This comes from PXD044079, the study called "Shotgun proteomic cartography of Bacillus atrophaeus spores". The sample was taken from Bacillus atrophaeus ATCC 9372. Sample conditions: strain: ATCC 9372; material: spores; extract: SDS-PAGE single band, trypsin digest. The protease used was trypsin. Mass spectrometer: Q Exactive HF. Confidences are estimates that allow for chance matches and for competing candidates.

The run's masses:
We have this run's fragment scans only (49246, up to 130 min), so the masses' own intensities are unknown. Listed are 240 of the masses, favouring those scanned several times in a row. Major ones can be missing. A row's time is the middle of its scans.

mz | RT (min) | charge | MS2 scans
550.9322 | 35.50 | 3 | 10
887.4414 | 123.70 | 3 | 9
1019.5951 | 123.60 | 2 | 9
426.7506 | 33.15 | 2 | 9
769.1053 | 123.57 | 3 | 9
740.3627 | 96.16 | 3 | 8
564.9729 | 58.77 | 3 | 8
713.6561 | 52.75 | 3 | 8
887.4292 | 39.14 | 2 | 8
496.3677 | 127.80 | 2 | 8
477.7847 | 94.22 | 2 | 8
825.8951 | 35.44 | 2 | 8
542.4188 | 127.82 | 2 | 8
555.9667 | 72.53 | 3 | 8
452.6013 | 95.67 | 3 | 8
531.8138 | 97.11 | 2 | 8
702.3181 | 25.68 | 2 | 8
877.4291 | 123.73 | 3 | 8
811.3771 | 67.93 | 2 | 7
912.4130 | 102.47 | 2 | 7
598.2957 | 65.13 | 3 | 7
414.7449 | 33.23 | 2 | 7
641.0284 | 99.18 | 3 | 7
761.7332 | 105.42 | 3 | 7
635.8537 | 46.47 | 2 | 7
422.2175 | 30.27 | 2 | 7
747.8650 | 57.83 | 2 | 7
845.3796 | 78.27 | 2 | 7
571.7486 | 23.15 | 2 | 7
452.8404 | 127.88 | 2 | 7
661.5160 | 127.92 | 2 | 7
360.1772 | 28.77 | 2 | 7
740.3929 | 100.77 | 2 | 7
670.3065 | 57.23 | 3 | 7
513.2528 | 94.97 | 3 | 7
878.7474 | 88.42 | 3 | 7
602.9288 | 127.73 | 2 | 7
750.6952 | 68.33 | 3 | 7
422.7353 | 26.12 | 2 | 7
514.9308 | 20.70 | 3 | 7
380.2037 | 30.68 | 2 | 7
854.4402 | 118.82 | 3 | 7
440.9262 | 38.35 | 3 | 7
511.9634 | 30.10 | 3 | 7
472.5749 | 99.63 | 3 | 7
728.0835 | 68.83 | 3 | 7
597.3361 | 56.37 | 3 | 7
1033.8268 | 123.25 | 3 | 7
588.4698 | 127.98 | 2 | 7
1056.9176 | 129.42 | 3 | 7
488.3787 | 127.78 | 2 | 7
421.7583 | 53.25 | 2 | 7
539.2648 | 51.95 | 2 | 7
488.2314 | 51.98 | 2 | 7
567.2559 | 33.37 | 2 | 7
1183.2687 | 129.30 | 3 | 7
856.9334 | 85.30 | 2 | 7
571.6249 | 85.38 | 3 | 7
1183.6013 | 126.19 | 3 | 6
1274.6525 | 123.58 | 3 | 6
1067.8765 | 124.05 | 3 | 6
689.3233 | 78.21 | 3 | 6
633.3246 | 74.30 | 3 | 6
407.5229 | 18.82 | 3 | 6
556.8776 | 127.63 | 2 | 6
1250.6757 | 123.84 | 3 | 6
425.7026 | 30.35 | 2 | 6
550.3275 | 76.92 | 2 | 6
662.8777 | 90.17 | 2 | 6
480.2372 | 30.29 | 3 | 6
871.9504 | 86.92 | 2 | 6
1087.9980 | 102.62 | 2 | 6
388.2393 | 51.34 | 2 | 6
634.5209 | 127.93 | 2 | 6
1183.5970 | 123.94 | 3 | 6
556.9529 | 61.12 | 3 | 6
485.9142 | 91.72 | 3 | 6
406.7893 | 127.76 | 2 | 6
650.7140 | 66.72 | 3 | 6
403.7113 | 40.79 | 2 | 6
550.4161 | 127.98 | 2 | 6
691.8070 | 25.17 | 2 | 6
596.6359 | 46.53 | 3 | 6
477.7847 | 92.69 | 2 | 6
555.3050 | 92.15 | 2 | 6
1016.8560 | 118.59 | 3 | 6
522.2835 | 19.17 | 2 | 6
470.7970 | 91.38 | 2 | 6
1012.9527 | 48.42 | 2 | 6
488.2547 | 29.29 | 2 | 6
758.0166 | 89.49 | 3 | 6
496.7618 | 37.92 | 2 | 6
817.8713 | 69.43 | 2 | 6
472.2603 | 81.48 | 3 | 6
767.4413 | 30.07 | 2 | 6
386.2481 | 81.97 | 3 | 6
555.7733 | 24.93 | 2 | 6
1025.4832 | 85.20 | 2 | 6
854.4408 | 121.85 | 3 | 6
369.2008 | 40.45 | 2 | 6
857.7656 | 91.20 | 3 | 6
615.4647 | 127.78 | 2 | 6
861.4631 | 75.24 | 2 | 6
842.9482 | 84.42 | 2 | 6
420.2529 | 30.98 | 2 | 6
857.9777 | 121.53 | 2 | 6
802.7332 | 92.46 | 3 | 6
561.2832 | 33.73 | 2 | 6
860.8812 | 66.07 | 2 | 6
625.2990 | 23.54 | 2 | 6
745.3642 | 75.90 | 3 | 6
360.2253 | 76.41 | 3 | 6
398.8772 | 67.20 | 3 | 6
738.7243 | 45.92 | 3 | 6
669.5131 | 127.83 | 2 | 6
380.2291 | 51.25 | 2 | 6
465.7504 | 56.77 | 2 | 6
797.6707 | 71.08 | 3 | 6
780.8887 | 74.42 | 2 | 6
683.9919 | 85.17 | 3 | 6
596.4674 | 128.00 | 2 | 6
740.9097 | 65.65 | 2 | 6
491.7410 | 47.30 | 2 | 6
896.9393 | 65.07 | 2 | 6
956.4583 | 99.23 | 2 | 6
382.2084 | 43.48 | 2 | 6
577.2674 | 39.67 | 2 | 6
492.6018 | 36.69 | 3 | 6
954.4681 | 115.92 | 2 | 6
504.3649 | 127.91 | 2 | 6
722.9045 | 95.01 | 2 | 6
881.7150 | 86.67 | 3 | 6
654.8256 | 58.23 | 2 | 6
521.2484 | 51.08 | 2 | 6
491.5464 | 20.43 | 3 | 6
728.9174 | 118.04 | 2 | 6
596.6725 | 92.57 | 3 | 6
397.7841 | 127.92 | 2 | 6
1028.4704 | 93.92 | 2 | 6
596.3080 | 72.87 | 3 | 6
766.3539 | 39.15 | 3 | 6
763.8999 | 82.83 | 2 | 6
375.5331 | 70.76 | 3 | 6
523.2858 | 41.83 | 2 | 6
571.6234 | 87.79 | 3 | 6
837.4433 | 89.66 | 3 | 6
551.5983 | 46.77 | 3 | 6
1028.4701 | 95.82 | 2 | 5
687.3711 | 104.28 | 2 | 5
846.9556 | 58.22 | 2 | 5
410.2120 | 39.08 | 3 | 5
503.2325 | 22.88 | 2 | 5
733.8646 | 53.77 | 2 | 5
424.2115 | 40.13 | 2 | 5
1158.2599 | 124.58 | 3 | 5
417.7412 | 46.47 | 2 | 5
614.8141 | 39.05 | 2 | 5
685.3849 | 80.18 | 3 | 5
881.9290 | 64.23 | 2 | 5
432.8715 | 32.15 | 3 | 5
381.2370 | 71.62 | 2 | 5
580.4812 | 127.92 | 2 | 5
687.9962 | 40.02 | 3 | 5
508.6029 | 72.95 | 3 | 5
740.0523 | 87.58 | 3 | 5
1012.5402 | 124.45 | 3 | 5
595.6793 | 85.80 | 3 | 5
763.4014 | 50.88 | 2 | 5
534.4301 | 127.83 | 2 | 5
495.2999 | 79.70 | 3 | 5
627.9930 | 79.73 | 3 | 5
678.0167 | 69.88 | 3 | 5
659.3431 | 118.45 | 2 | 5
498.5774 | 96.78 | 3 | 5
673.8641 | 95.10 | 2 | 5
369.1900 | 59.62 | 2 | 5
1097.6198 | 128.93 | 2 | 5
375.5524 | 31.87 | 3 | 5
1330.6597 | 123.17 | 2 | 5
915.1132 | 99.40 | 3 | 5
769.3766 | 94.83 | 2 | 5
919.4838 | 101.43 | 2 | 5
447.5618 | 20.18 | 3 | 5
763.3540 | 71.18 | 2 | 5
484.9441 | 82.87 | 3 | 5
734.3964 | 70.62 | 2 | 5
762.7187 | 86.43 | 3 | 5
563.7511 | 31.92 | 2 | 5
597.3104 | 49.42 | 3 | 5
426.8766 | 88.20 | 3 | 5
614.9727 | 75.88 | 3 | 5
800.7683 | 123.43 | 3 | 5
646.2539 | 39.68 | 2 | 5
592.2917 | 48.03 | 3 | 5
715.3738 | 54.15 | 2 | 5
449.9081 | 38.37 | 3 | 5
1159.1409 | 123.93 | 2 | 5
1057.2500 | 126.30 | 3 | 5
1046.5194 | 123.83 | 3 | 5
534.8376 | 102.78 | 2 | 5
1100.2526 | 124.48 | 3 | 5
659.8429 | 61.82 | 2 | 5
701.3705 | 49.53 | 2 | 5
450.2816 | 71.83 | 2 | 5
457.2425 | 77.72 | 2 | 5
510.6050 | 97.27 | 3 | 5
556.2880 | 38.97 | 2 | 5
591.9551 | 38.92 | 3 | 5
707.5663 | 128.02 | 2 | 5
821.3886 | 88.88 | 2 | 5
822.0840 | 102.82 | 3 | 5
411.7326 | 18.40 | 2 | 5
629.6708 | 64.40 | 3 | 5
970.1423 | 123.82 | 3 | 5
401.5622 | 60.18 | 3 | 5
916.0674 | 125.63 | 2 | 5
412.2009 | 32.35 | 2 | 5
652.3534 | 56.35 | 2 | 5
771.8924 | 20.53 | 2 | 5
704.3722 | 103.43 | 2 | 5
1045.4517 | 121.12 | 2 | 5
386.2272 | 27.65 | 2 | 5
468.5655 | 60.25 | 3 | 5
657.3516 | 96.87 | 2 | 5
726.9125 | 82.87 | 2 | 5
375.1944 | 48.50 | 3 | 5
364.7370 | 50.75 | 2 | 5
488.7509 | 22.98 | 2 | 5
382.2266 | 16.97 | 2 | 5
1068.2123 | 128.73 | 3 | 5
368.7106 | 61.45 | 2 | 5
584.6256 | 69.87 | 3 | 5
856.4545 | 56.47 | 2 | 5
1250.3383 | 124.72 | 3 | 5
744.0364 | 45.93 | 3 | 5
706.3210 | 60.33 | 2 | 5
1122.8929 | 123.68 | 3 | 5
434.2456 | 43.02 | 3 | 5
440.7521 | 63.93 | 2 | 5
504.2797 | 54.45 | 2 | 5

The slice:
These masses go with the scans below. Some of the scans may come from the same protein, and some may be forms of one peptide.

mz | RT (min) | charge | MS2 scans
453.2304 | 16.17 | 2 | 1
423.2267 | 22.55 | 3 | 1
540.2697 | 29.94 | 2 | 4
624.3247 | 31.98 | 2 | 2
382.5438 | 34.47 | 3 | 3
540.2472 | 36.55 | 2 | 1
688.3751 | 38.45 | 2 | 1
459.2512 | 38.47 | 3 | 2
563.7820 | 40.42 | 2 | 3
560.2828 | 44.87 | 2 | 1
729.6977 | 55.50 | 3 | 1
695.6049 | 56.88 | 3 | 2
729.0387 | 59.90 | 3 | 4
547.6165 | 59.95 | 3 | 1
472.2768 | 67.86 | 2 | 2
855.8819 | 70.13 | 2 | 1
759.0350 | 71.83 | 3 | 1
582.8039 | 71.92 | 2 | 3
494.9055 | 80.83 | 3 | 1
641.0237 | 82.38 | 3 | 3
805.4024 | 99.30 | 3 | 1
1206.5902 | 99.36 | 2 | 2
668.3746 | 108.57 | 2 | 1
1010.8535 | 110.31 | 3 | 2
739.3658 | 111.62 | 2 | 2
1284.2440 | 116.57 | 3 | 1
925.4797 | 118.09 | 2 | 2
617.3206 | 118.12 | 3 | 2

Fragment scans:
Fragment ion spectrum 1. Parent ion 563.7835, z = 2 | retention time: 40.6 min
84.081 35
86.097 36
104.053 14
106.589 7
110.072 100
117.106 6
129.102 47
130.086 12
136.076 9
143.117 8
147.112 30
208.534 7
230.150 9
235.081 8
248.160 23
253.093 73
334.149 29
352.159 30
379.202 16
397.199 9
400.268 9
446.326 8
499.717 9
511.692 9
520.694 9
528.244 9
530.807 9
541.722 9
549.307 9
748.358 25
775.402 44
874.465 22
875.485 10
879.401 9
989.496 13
Top hit: HDVPEGIMTK
Estimated probability: 99%
Peak annotations: imm(K-NH3) 84.081 | imm(L/I) 86.097 | imm(M) 104.053 | imm(H) 110.072 | y1-H2O 129.102 | y1-NH3 130.086 | y1 147.112 | y2-H2O 230.150 | b2-H2O 235.081 | y2 248.160 | b2 253.093 | b3-H2O 334.149 | b3 352.159 | y3 379.202 | int(PEGIM) 528.244 | y5 549.307 | b7 748.358 | y7 775.402 | y8 874.465 | b8 879.401 | y9 989.496

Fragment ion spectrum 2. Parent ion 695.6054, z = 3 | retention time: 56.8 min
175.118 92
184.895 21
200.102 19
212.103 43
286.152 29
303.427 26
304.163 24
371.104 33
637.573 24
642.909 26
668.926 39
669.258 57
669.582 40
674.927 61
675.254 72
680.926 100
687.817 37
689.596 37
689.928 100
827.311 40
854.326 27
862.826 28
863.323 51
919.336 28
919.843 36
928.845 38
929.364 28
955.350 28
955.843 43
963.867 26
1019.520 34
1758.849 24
Top hit: unassigned

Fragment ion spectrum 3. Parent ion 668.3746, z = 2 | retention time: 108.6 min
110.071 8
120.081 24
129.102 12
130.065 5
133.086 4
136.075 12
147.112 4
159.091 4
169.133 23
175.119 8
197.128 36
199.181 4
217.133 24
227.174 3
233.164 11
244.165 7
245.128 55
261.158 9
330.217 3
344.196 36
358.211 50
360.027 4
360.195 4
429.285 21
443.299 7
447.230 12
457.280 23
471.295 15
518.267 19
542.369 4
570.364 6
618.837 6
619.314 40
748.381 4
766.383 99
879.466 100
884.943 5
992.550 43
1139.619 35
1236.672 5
Top hit: VPFIIFTASGGAR
Estimated probability: 99%
Peak annotations: imm(F) 120.081 | a2 169.133 | y1 175.119 | b2 197.128 | int(II-CO) 199.181 | int(PF-CO) 217.133 | int(II) 227.174 | int(FI-CO) 233.164 | int(PF) 245.128 | int(FI) 261.158 | b3 344.196 | int(PFI) 358.211 | y4 360.195 | a4 429.285 | y5 447.230 | b4 457.280 | int(PFII) 471.295 | y6 518.267 | a5 542.369 | b5 570.364 | y12(2+) 618.837 | y7 619.314 | y8 766.383 | y9 879.466 | y10 992.550 | y11 1139.619 | y12 1236.672

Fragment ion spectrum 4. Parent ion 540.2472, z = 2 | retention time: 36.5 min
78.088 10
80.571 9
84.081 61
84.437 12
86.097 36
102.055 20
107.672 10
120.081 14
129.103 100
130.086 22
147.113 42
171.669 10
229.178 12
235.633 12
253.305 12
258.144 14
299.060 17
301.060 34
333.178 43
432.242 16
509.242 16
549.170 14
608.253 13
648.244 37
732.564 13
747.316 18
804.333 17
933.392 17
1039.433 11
Top hit: MGS(-18.01)M(+15.99)GSVVGEK
Estimated probability: 40%
Also possible: M(+15.99)GS(-18.01)MGSVVGEK [20%]; M(+15.99)GSMGS(-18.01)VVGEK [20%]
These differ only in where the modification sits.
Peak annotations (first sequence): imm(K-NH3) 84.081 | imm(E) 102.055 | y1-H2O 129.103 | y1-NH3 130.086 | y1 147.113 | y2-H2O 258.144 | y3 333.178 | y4 432.242 | b6 549.170 | b7 648.244 | b8 747.316 | b9 804.333 | b10 933.392

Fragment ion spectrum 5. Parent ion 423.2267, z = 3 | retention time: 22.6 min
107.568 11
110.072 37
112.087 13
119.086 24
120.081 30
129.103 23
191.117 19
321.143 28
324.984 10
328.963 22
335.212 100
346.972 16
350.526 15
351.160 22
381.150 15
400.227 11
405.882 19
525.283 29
Top hit: AFHQDIRPQR
Estimated probability: 90%
Peak annotations: imm(H) 110.072 | imm(R-NH3) 112.087 | imm(F) 120.081 | a2 191.117 | y5(2+) 335.212 | y8(3+) 350.526 | int(HQD) 381.150 | y3 400.227 | y8(2+) 525.283

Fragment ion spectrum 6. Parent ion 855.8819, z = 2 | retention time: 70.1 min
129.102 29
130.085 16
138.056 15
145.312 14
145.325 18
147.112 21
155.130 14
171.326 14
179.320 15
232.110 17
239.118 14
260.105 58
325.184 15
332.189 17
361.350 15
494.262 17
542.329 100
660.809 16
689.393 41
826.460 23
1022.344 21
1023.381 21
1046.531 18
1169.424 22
Top hit: VC(+57.02)MNC(+57.02)GYHFPLNAK
Estimated probability: 99%
Peak annotations: y1-H2O 129.102 | y1-NH3 130.085 | y1 147.112 | a2 232.110 | b2 260.105 | int(PLN) 325.184 | y3 332.189 | y5 542.329 | y11(2+) 660.809 | y6 689.393 | y7 826.460 | b8 1022.344 | y9 1046.531 | b9 1169.424

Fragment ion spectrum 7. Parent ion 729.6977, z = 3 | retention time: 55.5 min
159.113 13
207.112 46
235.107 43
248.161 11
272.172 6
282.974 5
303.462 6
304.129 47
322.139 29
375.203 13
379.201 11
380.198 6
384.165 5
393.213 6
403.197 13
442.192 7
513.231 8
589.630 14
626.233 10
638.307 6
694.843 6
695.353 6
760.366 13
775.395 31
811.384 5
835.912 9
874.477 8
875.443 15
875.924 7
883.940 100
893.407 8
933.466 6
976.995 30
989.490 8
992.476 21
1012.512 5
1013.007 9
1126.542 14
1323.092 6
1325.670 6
Compared with scan 1, this peptide measures about 1060.52 Da heavier. Shared peaks include scan 1's y2, y3, y7, y8 and y9.
Top hit: YASVPSEQAKHDVPEGIMTK
Estimated probability: 99%
Peak annotations: a2 207.112 | b2 235.107 | y2 248.161 | b3-H2O 304.129 | b3 322.139 | y3 379.201 | b4-H2O 403.197 | int(PSEQ) 442.192 | int(PSEQA) 513.231 | y7 775.395 | b15-NH3(2+) 811.384 | y8 874.477 | y16-NH3(2+) 875.443 | y16(2+) 883.940 | y17(2+) 933.466 | y18(2+) 976.995 | y9 989.490 | y19(2+) 1012.512 | y19(2+) iso1 1013.007 | y10 1126.542 | y12 1325.670

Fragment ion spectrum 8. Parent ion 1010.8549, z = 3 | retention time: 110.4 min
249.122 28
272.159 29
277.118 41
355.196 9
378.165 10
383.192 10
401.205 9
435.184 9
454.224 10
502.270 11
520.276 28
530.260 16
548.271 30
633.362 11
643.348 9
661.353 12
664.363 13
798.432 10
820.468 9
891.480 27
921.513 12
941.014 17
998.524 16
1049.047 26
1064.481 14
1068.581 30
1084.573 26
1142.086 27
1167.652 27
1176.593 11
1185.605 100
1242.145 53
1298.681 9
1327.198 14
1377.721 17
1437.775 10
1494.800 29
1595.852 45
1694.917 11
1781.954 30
Top hit: FETGLISDATDVSVTGGNVVFTRPIYSGK
Estimated probability: 99%
Peak annotations: a2 249.122 | int(TGL) 272.159 | b2 277.118 | b3 378.165 | int(ETGL) 401.205 | b4 435.184 | y4 454.224 | a5 520.276 | b5-H2O 530.260 | b5 548.271 | a6 633.362 | b6-H2O 643.348 | b6 661.353 | y6 664.363 | y15(2+) 798.432 | y7 820.468 | y17(2+) 891.480 | y8 921.513 | y18(2+) 941.014 | y19(2+) 998.524 | y20(2+) 1049.047 | y9 1068.581 | y21(2+) 1084.573 | y22(2+) 1142.086 | y10 1167.652 | y23-H2O(2+) 1176.593 | y23(2+) 1185.605 | y24(2+) 1242.145 | y25(2+) 1298.681 | y26(2+) 1327.198 | y27(2+) 1377.721 | y13 1437.775 | y14 1494.800 | y15 1595.852 | y16 1694.917 | y17 1781.954

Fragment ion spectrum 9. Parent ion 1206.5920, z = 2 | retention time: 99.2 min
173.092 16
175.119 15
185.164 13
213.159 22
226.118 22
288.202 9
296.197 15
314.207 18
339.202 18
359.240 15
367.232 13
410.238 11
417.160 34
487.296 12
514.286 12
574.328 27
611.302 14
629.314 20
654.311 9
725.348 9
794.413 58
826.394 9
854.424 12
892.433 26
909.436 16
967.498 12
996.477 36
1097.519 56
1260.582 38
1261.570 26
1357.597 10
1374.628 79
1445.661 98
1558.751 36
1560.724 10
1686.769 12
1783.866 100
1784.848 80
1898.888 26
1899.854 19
Top hit: VLTAEDPQLANYTSDGYSQALR
Estimated probability: 99%
Peak annotations: int(TA) 173.092 | y1 175.119 | a2 185.164 | b2 213.159 | int(PQ) 226.118 | y2 288.202 | b3-H2O 296.197 | b3 314.207 | int(PQL) 339.202 | y3 359.240 | b4-H2O 367.232 | int(PQLA) 410.238 | int(TAED) 417.160 | y4 487.296 | b5 514.286 | y5 574.328 | b6-H2O 611.302 | b6 629.314 | y7 794.413 | b8 854.424 | y16(2+) 892.433 | y8 909.436 | b9 967.498 | y9 996.477 | y10 1097.519 | y11 1260.582 | y12-NH3 1357.597 | y12 1374.628 | y13 1445.661 | y14 1558.751 | y16 1783.866 | y17 1898.888

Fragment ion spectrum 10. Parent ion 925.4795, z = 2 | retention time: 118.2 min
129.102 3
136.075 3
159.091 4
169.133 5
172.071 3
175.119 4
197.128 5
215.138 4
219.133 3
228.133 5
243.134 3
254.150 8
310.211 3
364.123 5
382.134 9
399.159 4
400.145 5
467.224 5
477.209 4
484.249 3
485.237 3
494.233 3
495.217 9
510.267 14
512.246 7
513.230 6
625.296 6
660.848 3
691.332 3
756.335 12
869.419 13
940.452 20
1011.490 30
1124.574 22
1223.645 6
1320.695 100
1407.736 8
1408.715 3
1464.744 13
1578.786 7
Top hit: GTINGSPVIAAIMDSTFR
Estimated probability: 99%
Peak annotations: int(PV-CO) 169.133 | int(NG) 172.071 | y1 175.119 | int(PV) 197.128 | int(TI) 215.138 | int(IN) 228.133 | b3-H2O 254.150 | int(PVI) 310.211 | y4 510.267 | b6-H2O 512.246 | b6-NH3 513.230 | y5 625.296 | y12(2+) 660.848 | y6 756.335 | y7 869.419 | y8 940.452 | y9 1011.490 | y10 1124.574 | y11 1223.645 | y12 1320.695 | y13 1407.736 | y14 1464.744 | y15 1578.786

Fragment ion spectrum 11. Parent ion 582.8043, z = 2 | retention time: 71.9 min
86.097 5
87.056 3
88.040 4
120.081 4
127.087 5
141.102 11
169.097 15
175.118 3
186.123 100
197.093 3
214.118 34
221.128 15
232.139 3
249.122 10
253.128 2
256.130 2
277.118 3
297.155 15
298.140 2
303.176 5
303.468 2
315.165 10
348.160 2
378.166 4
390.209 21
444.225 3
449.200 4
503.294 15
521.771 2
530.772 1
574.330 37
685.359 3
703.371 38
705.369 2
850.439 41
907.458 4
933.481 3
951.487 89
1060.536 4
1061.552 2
Top hit: NVTFEAISAGR
Estimated probability: 99%
Peak annotations: imm(L/I) 86.097 | a1 87.056 | imm(F) 120.081 | y1 175.118 | a2 186.123 | b2-NH3 197.093 | b2 214.118 | int(TF-CO) 221.128 | y2 232.139 | int(TF) 249.122 | int(FE) 277.118 | b3-H2O 297.155 | b3-NH3 298.140 | y3 303.176 | b3 315.165 | int(TFE) 378.166 | y4 390.209 | b4-H2O 444.225 | int(TFEA) 449.200 | y5 503.294 | y6 574.330 | y7-H2O 685.359 | y7 703.371 | y8 850.439 | y9 951.487

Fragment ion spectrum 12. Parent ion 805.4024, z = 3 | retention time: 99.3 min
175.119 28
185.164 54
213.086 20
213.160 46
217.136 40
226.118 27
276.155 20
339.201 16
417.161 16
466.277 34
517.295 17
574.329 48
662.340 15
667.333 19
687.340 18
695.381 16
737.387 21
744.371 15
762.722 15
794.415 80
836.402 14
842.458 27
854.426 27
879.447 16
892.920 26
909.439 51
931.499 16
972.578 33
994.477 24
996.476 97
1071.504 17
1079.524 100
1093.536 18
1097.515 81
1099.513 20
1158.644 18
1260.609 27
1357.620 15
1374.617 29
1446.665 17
Top hit: VLTAEDPQLANYTSDGYSQALR at M+2
Estimated probability: 80%
Also possible: VLTAEDPQLAN(+0.98)YTSDGYSQALR at M+1 [5%]
Deamidation and a 13C precursor both add about 1 Da.
Peak annotations (first sequence): y1 175.119 | a2 185.164 | int(DP) 213.086 | b2 213.160 | int(PQ) 226.118 | int(PQL) 339.201 | int(TAED) 417.161 | y5 574.329 | y6 737.387 | y7 794.415 | b8-H2O 836.402 | b8 854.426 | y8 909.439 | y9 996.476 | y10-H2O 1079.524 | y10 1097.515 | y12-NH3 1357.620 | y12 1374.617

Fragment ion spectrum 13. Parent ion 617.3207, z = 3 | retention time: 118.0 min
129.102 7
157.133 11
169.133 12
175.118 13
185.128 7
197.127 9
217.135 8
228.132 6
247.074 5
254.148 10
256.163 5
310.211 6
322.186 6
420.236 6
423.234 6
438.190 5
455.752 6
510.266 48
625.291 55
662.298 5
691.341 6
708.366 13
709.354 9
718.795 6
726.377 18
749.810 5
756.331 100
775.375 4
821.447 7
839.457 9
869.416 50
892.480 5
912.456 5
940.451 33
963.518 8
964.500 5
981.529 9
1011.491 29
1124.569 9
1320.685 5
The same neutral mass as scan 10, at another charge and at about the same time. Shared peaks include scan 10's y4, y5, y6, y7, y8, y9, y10 and y12.
Top hit: GTINGSPVIAAIMDSTFR
Estimated probability: 99%
Peak annotations: int(IA-CO) 157.133 | int(PV-CO) 169.133 | y1 175.118 | int(IA) 185.128 | int(PV) 197.127 | int(IN) 228.132 | int(MD) 247.074 | b3-H2O 254.148 | int(IAA) 256.163 | int(PVI) 310.211 | y2 322.186 | y3 423.234 | y4 510.266 | y5 625.291 | b8-H2O 708.366 | b8-NH3 709.354 | b8 726.377 | y6 756.331 | b9-H2O 821.447 | b9 839.457 | y7 869.416 | b10-H2O 892.480 | y8 940.451 | b11-H2O 963.518 | b11-NH3 964.500 | b11 981.529 | y9 1011.491 | y10 1124.569 | y12 1320.685

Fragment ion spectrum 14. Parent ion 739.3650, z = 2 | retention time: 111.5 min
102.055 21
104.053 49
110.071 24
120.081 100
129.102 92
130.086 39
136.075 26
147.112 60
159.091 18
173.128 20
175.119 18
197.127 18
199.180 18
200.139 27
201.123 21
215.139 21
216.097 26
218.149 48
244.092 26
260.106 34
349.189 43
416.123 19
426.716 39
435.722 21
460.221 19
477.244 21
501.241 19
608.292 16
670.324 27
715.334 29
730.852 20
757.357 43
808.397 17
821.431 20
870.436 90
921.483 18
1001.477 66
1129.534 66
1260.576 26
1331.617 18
Top hit: M(+15.99)QE(-18.01)GILSLMQMAK
Estimated probability: 85%
Peak annotations: imm(M) 104.053 | y1-H2O 129.102 | y1-NH3 130.086 | y1 147.112 | y2-H2O 200.139 | y2-NH3 201.123 | y2 218.149 | int(MQ) 260.106 | y3 349.189 | y4-NH3 460.221 | y4 477.244 | y5 608.292 | b6 670.324 | p-NH3(2+) 730.852 | b7 757.357 | y7 808.397 | b8 870.436 | y8 921.483 | b9 1001.477 | b10 1129.534 | b11 1260.576 | b12 1331.617

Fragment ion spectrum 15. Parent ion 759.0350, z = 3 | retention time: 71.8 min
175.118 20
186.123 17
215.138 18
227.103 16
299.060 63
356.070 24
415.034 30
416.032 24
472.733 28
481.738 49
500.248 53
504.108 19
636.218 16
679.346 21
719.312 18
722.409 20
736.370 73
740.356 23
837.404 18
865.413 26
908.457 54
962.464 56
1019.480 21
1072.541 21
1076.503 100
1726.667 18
Top hit: LVHQMLADYQGGPEGGQGYVR
Estimated probability: 90%
Peak annotations: y1 175.118 | int(PE) 227.103 | y9-H2O(2+) 472.733 | y9(2+) 481.738 | y6 679.346 | b6 722.409 | y7 736.370 | y8 865.413 | b8 908.457 | y9 962.464 | y10 1019.480 | y11 1076.503

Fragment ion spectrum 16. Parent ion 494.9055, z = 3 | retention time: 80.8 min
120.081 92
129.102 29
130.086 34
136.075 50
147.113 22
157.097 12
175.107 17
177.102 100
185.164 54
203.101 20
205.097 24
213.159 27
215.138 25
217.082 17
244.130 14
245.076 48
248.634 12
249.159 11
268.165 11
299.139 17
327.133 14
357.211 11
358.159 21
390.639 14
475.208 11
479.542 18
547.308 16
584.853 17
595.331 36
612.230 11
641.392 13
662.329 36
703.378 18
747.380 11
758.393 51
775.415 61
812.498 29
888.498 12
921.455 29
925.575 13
Top hit: GFDELYYVPHSR
Estimated probability: 90%
Peak annotations: imm(F) 120.081 | imm(Y) 136.075 | a2 177.102 | b2 205.097 | y4(2+) 248.634 | int(DEL) 358.159 | y5 595.331 | y6 758.393 | y7 921.455

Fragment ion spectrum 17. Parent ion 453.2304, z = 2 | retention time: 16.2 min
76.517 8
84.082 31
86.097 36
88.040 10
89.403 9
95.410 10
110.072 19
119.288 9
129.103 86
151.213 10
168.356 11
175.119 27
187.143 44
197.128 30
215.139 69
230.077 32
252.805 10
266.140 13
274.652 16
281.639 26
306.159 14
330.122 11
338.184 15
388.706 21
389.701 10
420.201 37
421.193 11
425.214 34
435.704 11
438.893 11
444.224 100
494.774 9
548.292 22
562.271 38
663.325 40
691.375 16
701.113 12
Top hit: ELDKNMR
Estimated probability: 99%
Peak annotations: imm(K-NH3) 84.082 | imm(L/I) 86.097 | imm(D) 88.040 | y1 175.119 | a2 215.139 | y4-NH3(2+) 266.140 | y4(2+) 274.652 | y2 306.159 | y6(2+) 388.706 | y3 420.201 | p-H2O(2+) 444.224 | y4 548.292 | y5 663.325

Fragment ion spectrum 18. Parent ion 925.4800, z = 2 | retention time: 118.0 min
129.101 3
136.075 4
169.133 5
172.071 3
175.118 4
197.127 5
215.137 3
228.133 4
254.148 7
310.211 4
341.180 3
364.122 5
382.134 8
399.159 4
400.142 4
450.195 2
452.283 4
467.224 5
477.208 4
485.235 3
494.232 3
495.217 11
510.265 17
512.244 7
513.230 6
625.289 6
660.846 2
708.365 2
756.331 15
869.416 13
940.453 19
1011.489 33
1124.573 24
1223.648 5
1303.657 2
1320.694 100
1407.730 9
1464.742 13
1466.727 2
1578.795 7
Same precursor as scan 10 and at about the same time. Recurring here: scan 10's y9, y10, y11, y12, y12(2+), y13, y14 and y15.
Top hit: GTINGSPVIAAIMDSTFR
Estimated probability: 99%
Peak annotations: int(PV-CO) 169.133 | int(NG) 172.071 | y1 175.118 | int(PV) 197.127 | int(TI) 215.137 | int(IN) 228.133 | b3-H2O 254.148 | int(PVI) 310.211 | int(GSPV) 341.180 | int(PVIAA) 452.283 | y4 510.265 | b6-H2O 512.244 | b6-NH3 513.230 | y5 625.289 | y12(2+) 660.846 | b8-H2O 708.365 | y6 756.331 | y7 869.416 | y8 940.453 | y9 1011.489 | y10 1124.573 | y11 1223.648 | y12-NH3 1303.657 | y12 1320.694 | y13 1407.730 | y14 1464.742 | y15 1578.795

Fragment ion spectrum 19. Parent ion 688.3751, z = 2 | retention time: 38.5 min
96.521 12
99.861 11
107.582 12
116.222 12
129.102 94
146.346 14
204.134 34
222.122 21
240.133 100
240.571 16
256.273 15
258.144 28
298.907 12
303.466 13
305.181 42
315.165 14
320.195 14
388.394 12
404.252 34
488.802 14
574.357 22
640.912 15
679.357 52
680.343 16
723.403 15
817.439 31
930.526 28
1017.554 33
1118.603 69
Top hit: EKTSLNEAVVTGK
Estimated probability: 99%
Peak annotations: y1-H2O 129.102 | y2 204.134 | b2-H2O 240.133 | b2 258.144 | y3 305.181 | int(SLN) 315.165 | y4 404.252 | y6 574.357 | y8 817.439 | y9 930.526 | y10 1017.554 | y11 1118.603

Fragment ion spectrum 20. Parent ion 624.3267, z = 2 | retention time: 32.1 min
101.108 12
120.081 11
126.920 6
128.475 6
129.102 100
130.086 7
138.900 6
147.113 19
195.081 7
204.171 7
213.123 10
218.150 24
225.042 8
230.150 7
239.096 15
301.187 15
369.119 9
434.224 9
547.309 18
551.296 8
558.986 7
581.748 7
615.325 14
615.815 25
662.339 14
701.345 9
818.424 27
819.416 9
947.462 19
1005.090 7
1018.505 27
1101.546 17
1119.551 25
Top hit: KTAEGVDLSEAK
Estimated probability: 99%
Peak annotations: a1 101.108 | y1-H2O 129.102 | y1-NH3 130.086 | y1 147.113 | b2-NH3 213.123 | y2 218.150 | b2 230.150 | b3 301.187 | y4 434.224 | y5 547.309 | p-H2O(2+) 615.325 | p-NH3(2+) 615.815 | y6 662.339 | b7 701.345 | y8 818.424 | y9 947.462 | y10 1018.505 | b11 1101.546 | y11 1119.551

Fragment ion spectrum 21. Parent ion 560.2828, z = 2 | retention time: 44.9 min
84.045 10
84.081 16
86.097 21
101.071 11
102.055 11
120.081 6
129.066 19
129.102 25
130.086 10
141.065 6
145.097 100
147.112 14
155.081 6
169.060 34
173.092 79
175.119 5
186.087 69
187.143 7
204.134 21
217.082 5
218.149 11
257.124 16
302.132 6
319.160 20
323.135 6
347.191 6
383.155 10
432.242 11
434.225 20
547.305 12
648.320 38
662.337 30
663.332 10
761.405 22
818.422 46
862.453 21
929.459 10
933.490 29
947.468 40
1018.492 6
Against scan 20, this peptide measures about 128.09 Da lighter. Shared peaks include scan 20's y1, y2, y4, y5, y6, y8, y9 and y10.
Top hit: TAEGVDLSEAK
Estimated probability: 99%
Peak annotations: imm(E-H2O) 84.045 | imm(K-NH3) 84.081 | imm(L/I) 86.097 | imm(E) 102.055 | y1-H2O 129.102 | y1-NH3 130.086 | a2 145.097 | y1 147.112 | b2-H2O 155.081 | b2 173.092 | int(SE) 217.082 | y2 218.149 | b3 302.132 | y3 347.191 | y4 434.225 | y5 547.305 | y6 662.337 | y7 761.405 | y8 818.422 | y9-H2O 929.459 | y9 947.468 | y10 1018.492
Apparently also in the isolation window: GQATISEIDGK [z=2] - b2 186.087 | y2 204.134 | b3 257.124 | y3 319.160 | y4 432.242 | y6 648.320 | y8 862.453 | y9 933.490

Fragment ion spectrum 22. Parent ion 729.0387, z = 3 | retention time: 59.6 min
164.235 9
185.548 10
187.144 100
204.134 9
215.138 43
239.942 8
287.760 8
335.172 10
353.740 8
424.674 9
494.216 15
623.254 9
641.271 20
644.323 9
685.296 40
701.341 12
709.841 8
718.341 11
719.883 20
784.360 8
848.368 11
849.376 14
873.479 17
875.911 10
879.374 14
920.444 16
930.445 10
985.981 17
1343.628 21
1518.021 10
Top hit: TIIEQEKPDAVIM(+15.99)GHTAMGK
Estimated probability: 90%
Peak annotations: a2 187.144 | y2 204.134 | b2 215.138 | y3 335.172 | y6 644.323 | y7 701.341 | y8 848.368 | y17-H2O(2+) 920.444 | y18(2+) 985.981 | y13 1343.628

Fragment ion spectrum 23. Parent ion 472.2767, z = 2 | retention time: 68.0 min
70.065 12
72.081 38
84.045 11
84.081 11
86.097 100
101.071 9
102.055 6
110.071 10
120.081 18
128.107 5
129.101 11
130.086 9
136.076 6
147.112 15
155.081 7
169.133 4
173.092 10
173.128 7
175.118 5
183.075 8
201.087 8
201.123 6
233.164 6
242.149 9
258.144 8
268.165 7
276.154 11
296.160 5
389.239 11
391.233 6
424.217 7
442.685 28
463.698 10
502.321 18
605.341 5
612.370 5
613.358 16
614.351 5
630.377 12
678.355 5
Top hit: EAIQLLEK
Estimated probability: 99%
Peak annotations: imm(E-H2O) 84.045 | imm(K-NH3) 84.081 | imm(L/I) 86.097 | imm(Q) 101.071 | a1 102.055 | y1-H2O 129.101 | y1-NH3 130.086 | y1 147.112 | a2 173.092 | b2-H2O 183.075 | b2 201.087 | int(IQ) 242.149 | y2-H2O 258.144 | y2 276.154 | b3-H2O 296.160 | y3 389.239 | b4-H2O 424.217 | y4 502.321 | y5-H2O 612.370 | y5-NH3 613.358 | y5 630.377

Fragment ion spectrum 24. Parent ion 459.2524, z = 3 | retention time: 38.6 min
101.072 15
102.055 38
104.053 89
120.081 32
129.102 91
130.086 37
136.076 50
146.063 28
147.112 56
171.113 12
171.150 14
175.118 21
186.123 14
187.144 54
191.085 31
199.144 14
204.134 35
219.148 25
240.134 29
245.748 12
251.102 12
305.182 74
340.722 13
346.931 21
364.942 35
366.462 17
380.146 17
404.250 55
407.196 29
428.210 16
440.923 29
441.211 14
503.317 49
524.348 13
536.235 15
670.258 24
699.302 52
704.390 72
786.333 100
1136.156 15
The same neutral mass as scan 19, in a different charge state and at about the same time. Recurring here: that scan's y2, y3 and y4.
Top hit: EKTSLNEAVVTGK
Estimated probability: 90%
Peak annotations: a1 102.055 | y1-H2O 129.102 | y1-NH3 130.086 | y1 147.112 | y2-H2O 186.123 | y2 204.134 | b2-H2O 240.134 | y3 305.182 | y4 404.250 | b4-H2O 428.210 | y5 503.317
Apparently also in the isolation window: MSYEMEK [z=2] - y3 407.196 | y4 536.235 | y5 699.302 | y6 786.333

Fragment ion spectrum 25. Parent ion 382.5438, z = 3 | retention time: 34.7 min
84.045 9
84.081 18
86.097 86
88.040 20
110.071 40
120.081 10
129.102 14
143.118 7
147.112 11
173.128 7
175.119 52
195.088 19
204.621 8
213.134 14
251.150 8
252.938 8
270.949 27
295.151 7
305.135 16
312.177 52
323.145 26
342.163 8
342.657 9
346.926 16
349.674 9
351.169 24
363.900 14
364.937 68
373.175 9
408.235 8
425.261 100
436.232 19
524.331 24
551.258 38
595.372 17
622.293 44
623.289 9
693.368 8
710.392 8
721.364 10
Top hit: HGQLDAVIHR
Estimated probability: 99%
Peak annotations: imm(Q-NH3) 84.045 | imm(L/I) 86.097 | imm(D) 88.040 | imm(H) 110.071 | y1 175.119 | b2 195.088 | y3-NH3(2+) 204.621 | y3(2+) 213.134 | int(IH) 251.150 | a3 295.151 | b3-H2O 305.135 | y2 312.177 | b3 323.145 | y3-NH3 408.235 | y3 425.261 | b4 436.232 | y4 524.331 | b5 551.258 | y5 595.372 | b6 622.293 | y6-NH3 693.368 | y6 710.392 | b7 721.364

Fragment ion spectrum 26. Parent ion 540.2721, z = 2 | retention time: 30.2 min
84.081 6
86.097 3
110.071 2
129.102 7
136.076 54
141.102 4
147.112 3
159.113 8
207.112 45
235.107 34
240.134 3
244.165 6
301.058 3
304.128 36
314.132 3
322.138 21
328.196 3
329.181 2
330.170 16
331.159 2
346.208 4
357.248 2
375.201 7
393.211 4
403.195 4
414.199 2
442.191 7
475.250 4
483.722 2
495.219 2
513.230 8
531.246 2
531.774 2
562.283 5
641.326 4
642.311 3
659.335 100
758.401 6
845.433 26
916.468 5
Relative to scan 7, this peptide measures about 1107.54 Da lighter. The peaks in common include that scan's b2 and b3. Moved by the same mass, divided by the ion's charge: that scan's y16(2+) to 330.170 (y6(2+) here).
Top hit: YASVPSEQAK
Estimated probability: 99%
Peak annotations: imm(K-NH3) 84.081 | y1-H2O 129.102 | imm(Y) 136.076 | y1 147.112 | a2 207.112 | b2 235.107 | b3-H2O 304.128 | int(PSE) 314.132 | b3 322.138 | y3-H2O 328.196 | y3-NH3 329.181 | y6(2+) 330.170 | y3 346.208 | b4-H2O 403.195 | int(PSEQ) 442.191 | y4 475.250 | int(PSEQA) 513.230 | y5 562.283 | y6-H2O 641.326 | y6-NH3 642.311 | y6 659.335 | y7 758.401 | y8 845.433 | y9 916.468

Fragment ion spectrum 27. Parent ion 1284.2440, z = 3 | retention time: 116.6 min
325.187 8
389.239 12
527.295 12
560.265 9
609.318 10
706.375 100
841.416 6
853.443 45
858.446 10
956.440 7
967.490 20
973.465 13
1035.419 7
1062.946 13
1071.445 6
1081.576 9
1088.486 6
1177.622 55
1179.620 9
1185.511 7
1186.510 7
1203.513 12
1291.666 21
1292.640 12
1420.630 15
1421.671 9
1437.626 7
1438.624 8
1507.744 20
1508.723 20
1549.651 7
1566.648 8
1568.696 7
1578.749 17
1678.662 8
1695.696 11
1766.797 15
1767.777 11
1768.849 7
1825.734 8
Top hit: QRIESLMDDDSFEEFNQGMASENPLNFPGYLEK
Estimated probability: 99%
Peak annotations: int(NPL) 325.187 | y3 389.239 | b4 527.295 | int(PGYLE) 560.265 | y5 609.318 | y6 706.375 | b7-NH3 841.416 | y7 853.443 | b7 858.446 | b8-NH3 956.440 | y8 967.490 | b8 973.465 | b18-NH3(2+) 1062.946 | b18(2+) 1071.445 | b9 1088.486 | y10 1177.622 | b10-H2O 1185.511 | b10-NH3 1186.510 | b10 1203.513 | y11 1291.666 | b12-NH3 1420.630 | b12 1437.626 | b12 iso1 1438.624 | y13 1507.744 | b13-NH3 1549.651 | b13 1566.648 | y14 1578.749 | b14-NH3 1678.662 | b14 1695.696 | b15-NH3 1825.734

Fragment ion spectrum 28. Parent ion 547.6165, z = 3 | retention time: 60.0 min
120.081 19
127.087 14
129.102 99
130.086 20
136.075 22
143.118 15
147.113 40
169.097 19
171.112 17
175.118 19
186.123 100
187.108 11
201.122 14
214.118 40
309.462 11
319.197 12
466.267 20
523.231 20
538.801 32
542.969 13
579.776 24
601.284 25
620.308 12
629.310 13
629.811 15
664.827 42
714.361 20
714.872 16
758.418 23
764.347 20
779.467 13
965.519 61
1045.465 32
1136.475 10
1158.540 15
Top hit: NVVAVLSGHYHSAMR
Estimated probability: 99%
Peak annotations: imm(Y) 136.075 | int(VA-CO) 143.118 | int(VA) 171.112 | y1 175.118 | a2 186.123 | int(LS) 201.122 | b2 214.118 | b5-NH3 466.267 | y9(2+) 523.231 | y10(2+) 579.776 | y5 601.284 | y11-H2O(2+) 620.308 | y11(2+) 629.310 | y11(2+) iso1 629.811 | y12(2+) 664.827 | y13(2+) 714.361 | y6 764.347 | y9 1045.465 | y10 1158.540

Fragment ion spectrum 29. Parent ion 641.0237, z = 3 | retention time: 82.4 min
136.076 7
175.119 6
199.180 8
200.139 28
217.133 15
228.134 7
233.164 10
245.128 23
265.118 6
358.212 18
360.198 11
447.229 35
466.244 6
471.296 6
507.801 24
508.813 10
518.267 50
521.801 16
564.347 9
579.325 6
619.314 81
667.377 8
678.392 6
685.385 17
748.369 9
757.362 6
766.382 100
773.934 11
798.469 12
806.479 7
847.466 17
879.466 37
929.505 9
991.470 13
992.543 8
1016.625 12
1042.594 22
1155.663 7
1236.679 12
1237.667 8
Against scan 3, this peptide measures about 585.31 Da heavier. Shared peaks include that scan's y4, y5, y6, y7, y8, y9, y10 and y12. Moved by the same mass: that scan's b3 to 929.505 (b8 here), b4 to 1042.594 (b9 here), b5 to 1155.663 (b10 here).
Top hit: AKEEKVPFIIFTASGGAR
Estimated probability: 99%
Peak annotations: y1 175.119 | b2 200.139 | int(PF-CO) 217.133 | int(PF) 245.128 | int(PFI) 358.212 | y4 360.198 | y5 447.229 | int(PFII) 471.296 | y6 518.267 | b9(2+) 521.801 | y7 619.314 | b6-H2O 667.377 | b6 685.385 | y8-H2O 748.369 | y8 766.382 | y9 879.466 | b8 929.505 | y10 992.543 | b9 1042.594 | b10 1155.663 | y12 1236.679

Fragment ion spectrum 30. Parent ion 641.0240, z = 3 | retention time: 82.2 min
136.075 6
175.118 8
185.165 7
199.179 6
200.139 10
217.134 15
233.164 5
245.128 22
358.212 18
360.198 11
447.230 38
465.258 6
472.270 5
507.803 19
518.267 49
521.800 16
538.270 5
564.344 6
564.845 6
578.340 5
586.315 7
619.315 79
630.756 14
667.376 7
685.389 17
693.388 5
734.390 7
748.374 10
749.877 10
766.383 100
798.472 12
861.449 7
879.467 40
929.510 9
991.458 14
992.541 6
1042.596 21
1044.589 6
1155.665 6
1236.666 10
The same precursor as scan 29 and at about the same time. Recurring here: scan 29's y4, y5, y6, y7, y8, y9, y10 and y12.
Top hit: AKEEKVPFIIFTASGGAR
Estimated probability: 99%
Peak annotations: y1 175.118 | b2 200.139 | int(PF-CO) 217.134 | int(PF) 245.128 | int(PFI) 358.212 | y4 360.198 | y5 447.230 | b8(2+) 465.258 | y6 518.267 | b9(2+) 521.800 | b10(2+) 578.340 | b5 586.315 | y7 619.315 | b6-H2O 667.376 | b6 685.389 | b12-H2O(2+) 693.388 | y8-H2O 748.374 | y8 766.383 | y9 879.467 | b8 929.510 | y10 992.541 | b9 1042.596 | b10 1155.665 | y12 1236.666

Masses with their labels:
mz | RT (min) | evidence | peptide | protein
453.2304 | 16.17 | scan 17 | ELDKNMR | accD
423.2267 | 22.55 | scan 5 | AFHQDIRPQR | metAA
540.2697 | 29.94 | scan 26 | YASVPSEQAK | accD
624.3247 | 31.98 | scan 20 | KTAEGVDLSEAK | Electron transfer flavoprotein subunit alpha (A0ABM5LZP2)
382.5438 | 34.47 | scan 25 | HGQLDAVIHR | accD
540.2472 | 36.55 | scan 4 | MGS(-18.01)M(+15.99)GSVVGEK (site uncertain) | accD
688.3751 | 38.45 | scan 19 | EKTSLNEAVVTGK | accD
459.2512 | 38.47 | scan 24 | EKTSLNEAVVTGK | accD
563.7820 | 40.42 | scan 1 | HDVPEGIMTK | accD
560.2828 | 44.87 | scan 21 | TAEGVDLSEAK | Electron transfer flavoprotein subunit alpha (A0ABM5LZP2)
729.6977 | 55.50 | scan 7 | YASVPSEQAKHDVPEGIMTK | accD
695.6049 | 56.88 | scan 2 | not assigned | -
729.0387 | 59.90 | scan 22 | TIIEQEKPDAVIM(+15.99)GHTAMGK | Electron transfer flavoprotein subunit alpha (A0ABM5LZP2)
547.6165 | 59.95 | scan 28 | NVVAVLSGHYHSAMR | Exported phosphohydrolase (A0ABM5M1R6)
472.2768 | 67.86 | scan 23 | EAIQLLEK | Cystine ABC transporter (ATP-binding protein) (A0ABM5M484)
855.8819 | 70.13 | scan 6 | VC(+57.02)MNC(+57.02)GYHFPLNAK | accD
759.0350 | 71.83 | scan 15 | LVHQMLADYQGGPEGGQGYVR | Exported phosphohydrolase (A0ABM5M1R6)
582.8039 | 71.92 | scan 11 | NVTFEAISAGR | Electron transfer flavoprotein subunit alpha (A0ABM5LZP2)
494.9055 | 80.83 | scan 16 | GFDELYYVPHSR | metAA
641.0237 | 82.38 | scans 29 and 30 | AKEEKVPFIIFTASGGAR | accD
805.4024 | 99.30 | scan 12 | VLTAEDPQLANYTSDGYSQALR at M+2 (uncertain) | Electron transfer flavoprotein subunit alpha (A0ABM5LZP2)
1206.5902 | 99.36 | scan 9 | VLTAEDPQLANYTSDGYSQALR | Electron transfer flavoprotein subunit alpha (A0ABM5LZP2)
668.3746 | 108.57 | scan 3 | VPFIIFTASGGAR | accD
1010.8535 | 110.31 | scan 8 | FETGLISDATDVSVTGGNVVFTRPIYSGK | Electron transfer flavoprotein subunit alpha (A0ABM5LZP2)
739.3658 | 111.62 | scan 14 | M(+15.99)QE(-18.01)GILSLMQMAK | accD
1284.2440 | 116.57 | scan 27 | QRIESLMDDDSFEEFNQGMASENPLNFPGYLEK | accD
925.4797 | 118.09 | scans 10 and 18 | GTINGSPVIAAIMDSTFR | accD
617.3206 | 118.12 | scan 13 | GTINGSPVIAAIMDSTFR | accD

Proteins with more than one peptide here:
- Scans 1, 3, 4, 6, 7, 10, 13, 14, 17, 18, 19, 24, 25, 26, 27, 29 and 30: 13 peptides of Acetyl-coenzyme A carboxylase carboxyl transferase subunit beta (accD, A0ABM5LZR9). These scans cover residues 12-31, 43-96, 102-143, 151-181 and 256-265 of its 290 residues.
- Scans 5 and 16: 2 peptides of Homoserine O-acetyltransferase (metAA, A0ABM5LY34). These scans cover residues 28-37 and 182-193 of its 301 residues.
- Scans 8, 9, 11, 12, 20, 21 and 22: 6 peptides of Electron transfer flavoprotein subunit alpha (BATR1942_12020, A0ABM5LZP2). These scans cover residues 18-28, 60-101, 111-139 and 193-204 of its 325 residues.
- Scans 15 and 28: 2 peptides of Exported phosphohydrolase (BATR1942_15425, A0ABM5M1R6). These scans cover residues 1116-1130 and 1146-1166 of its 1299 residues.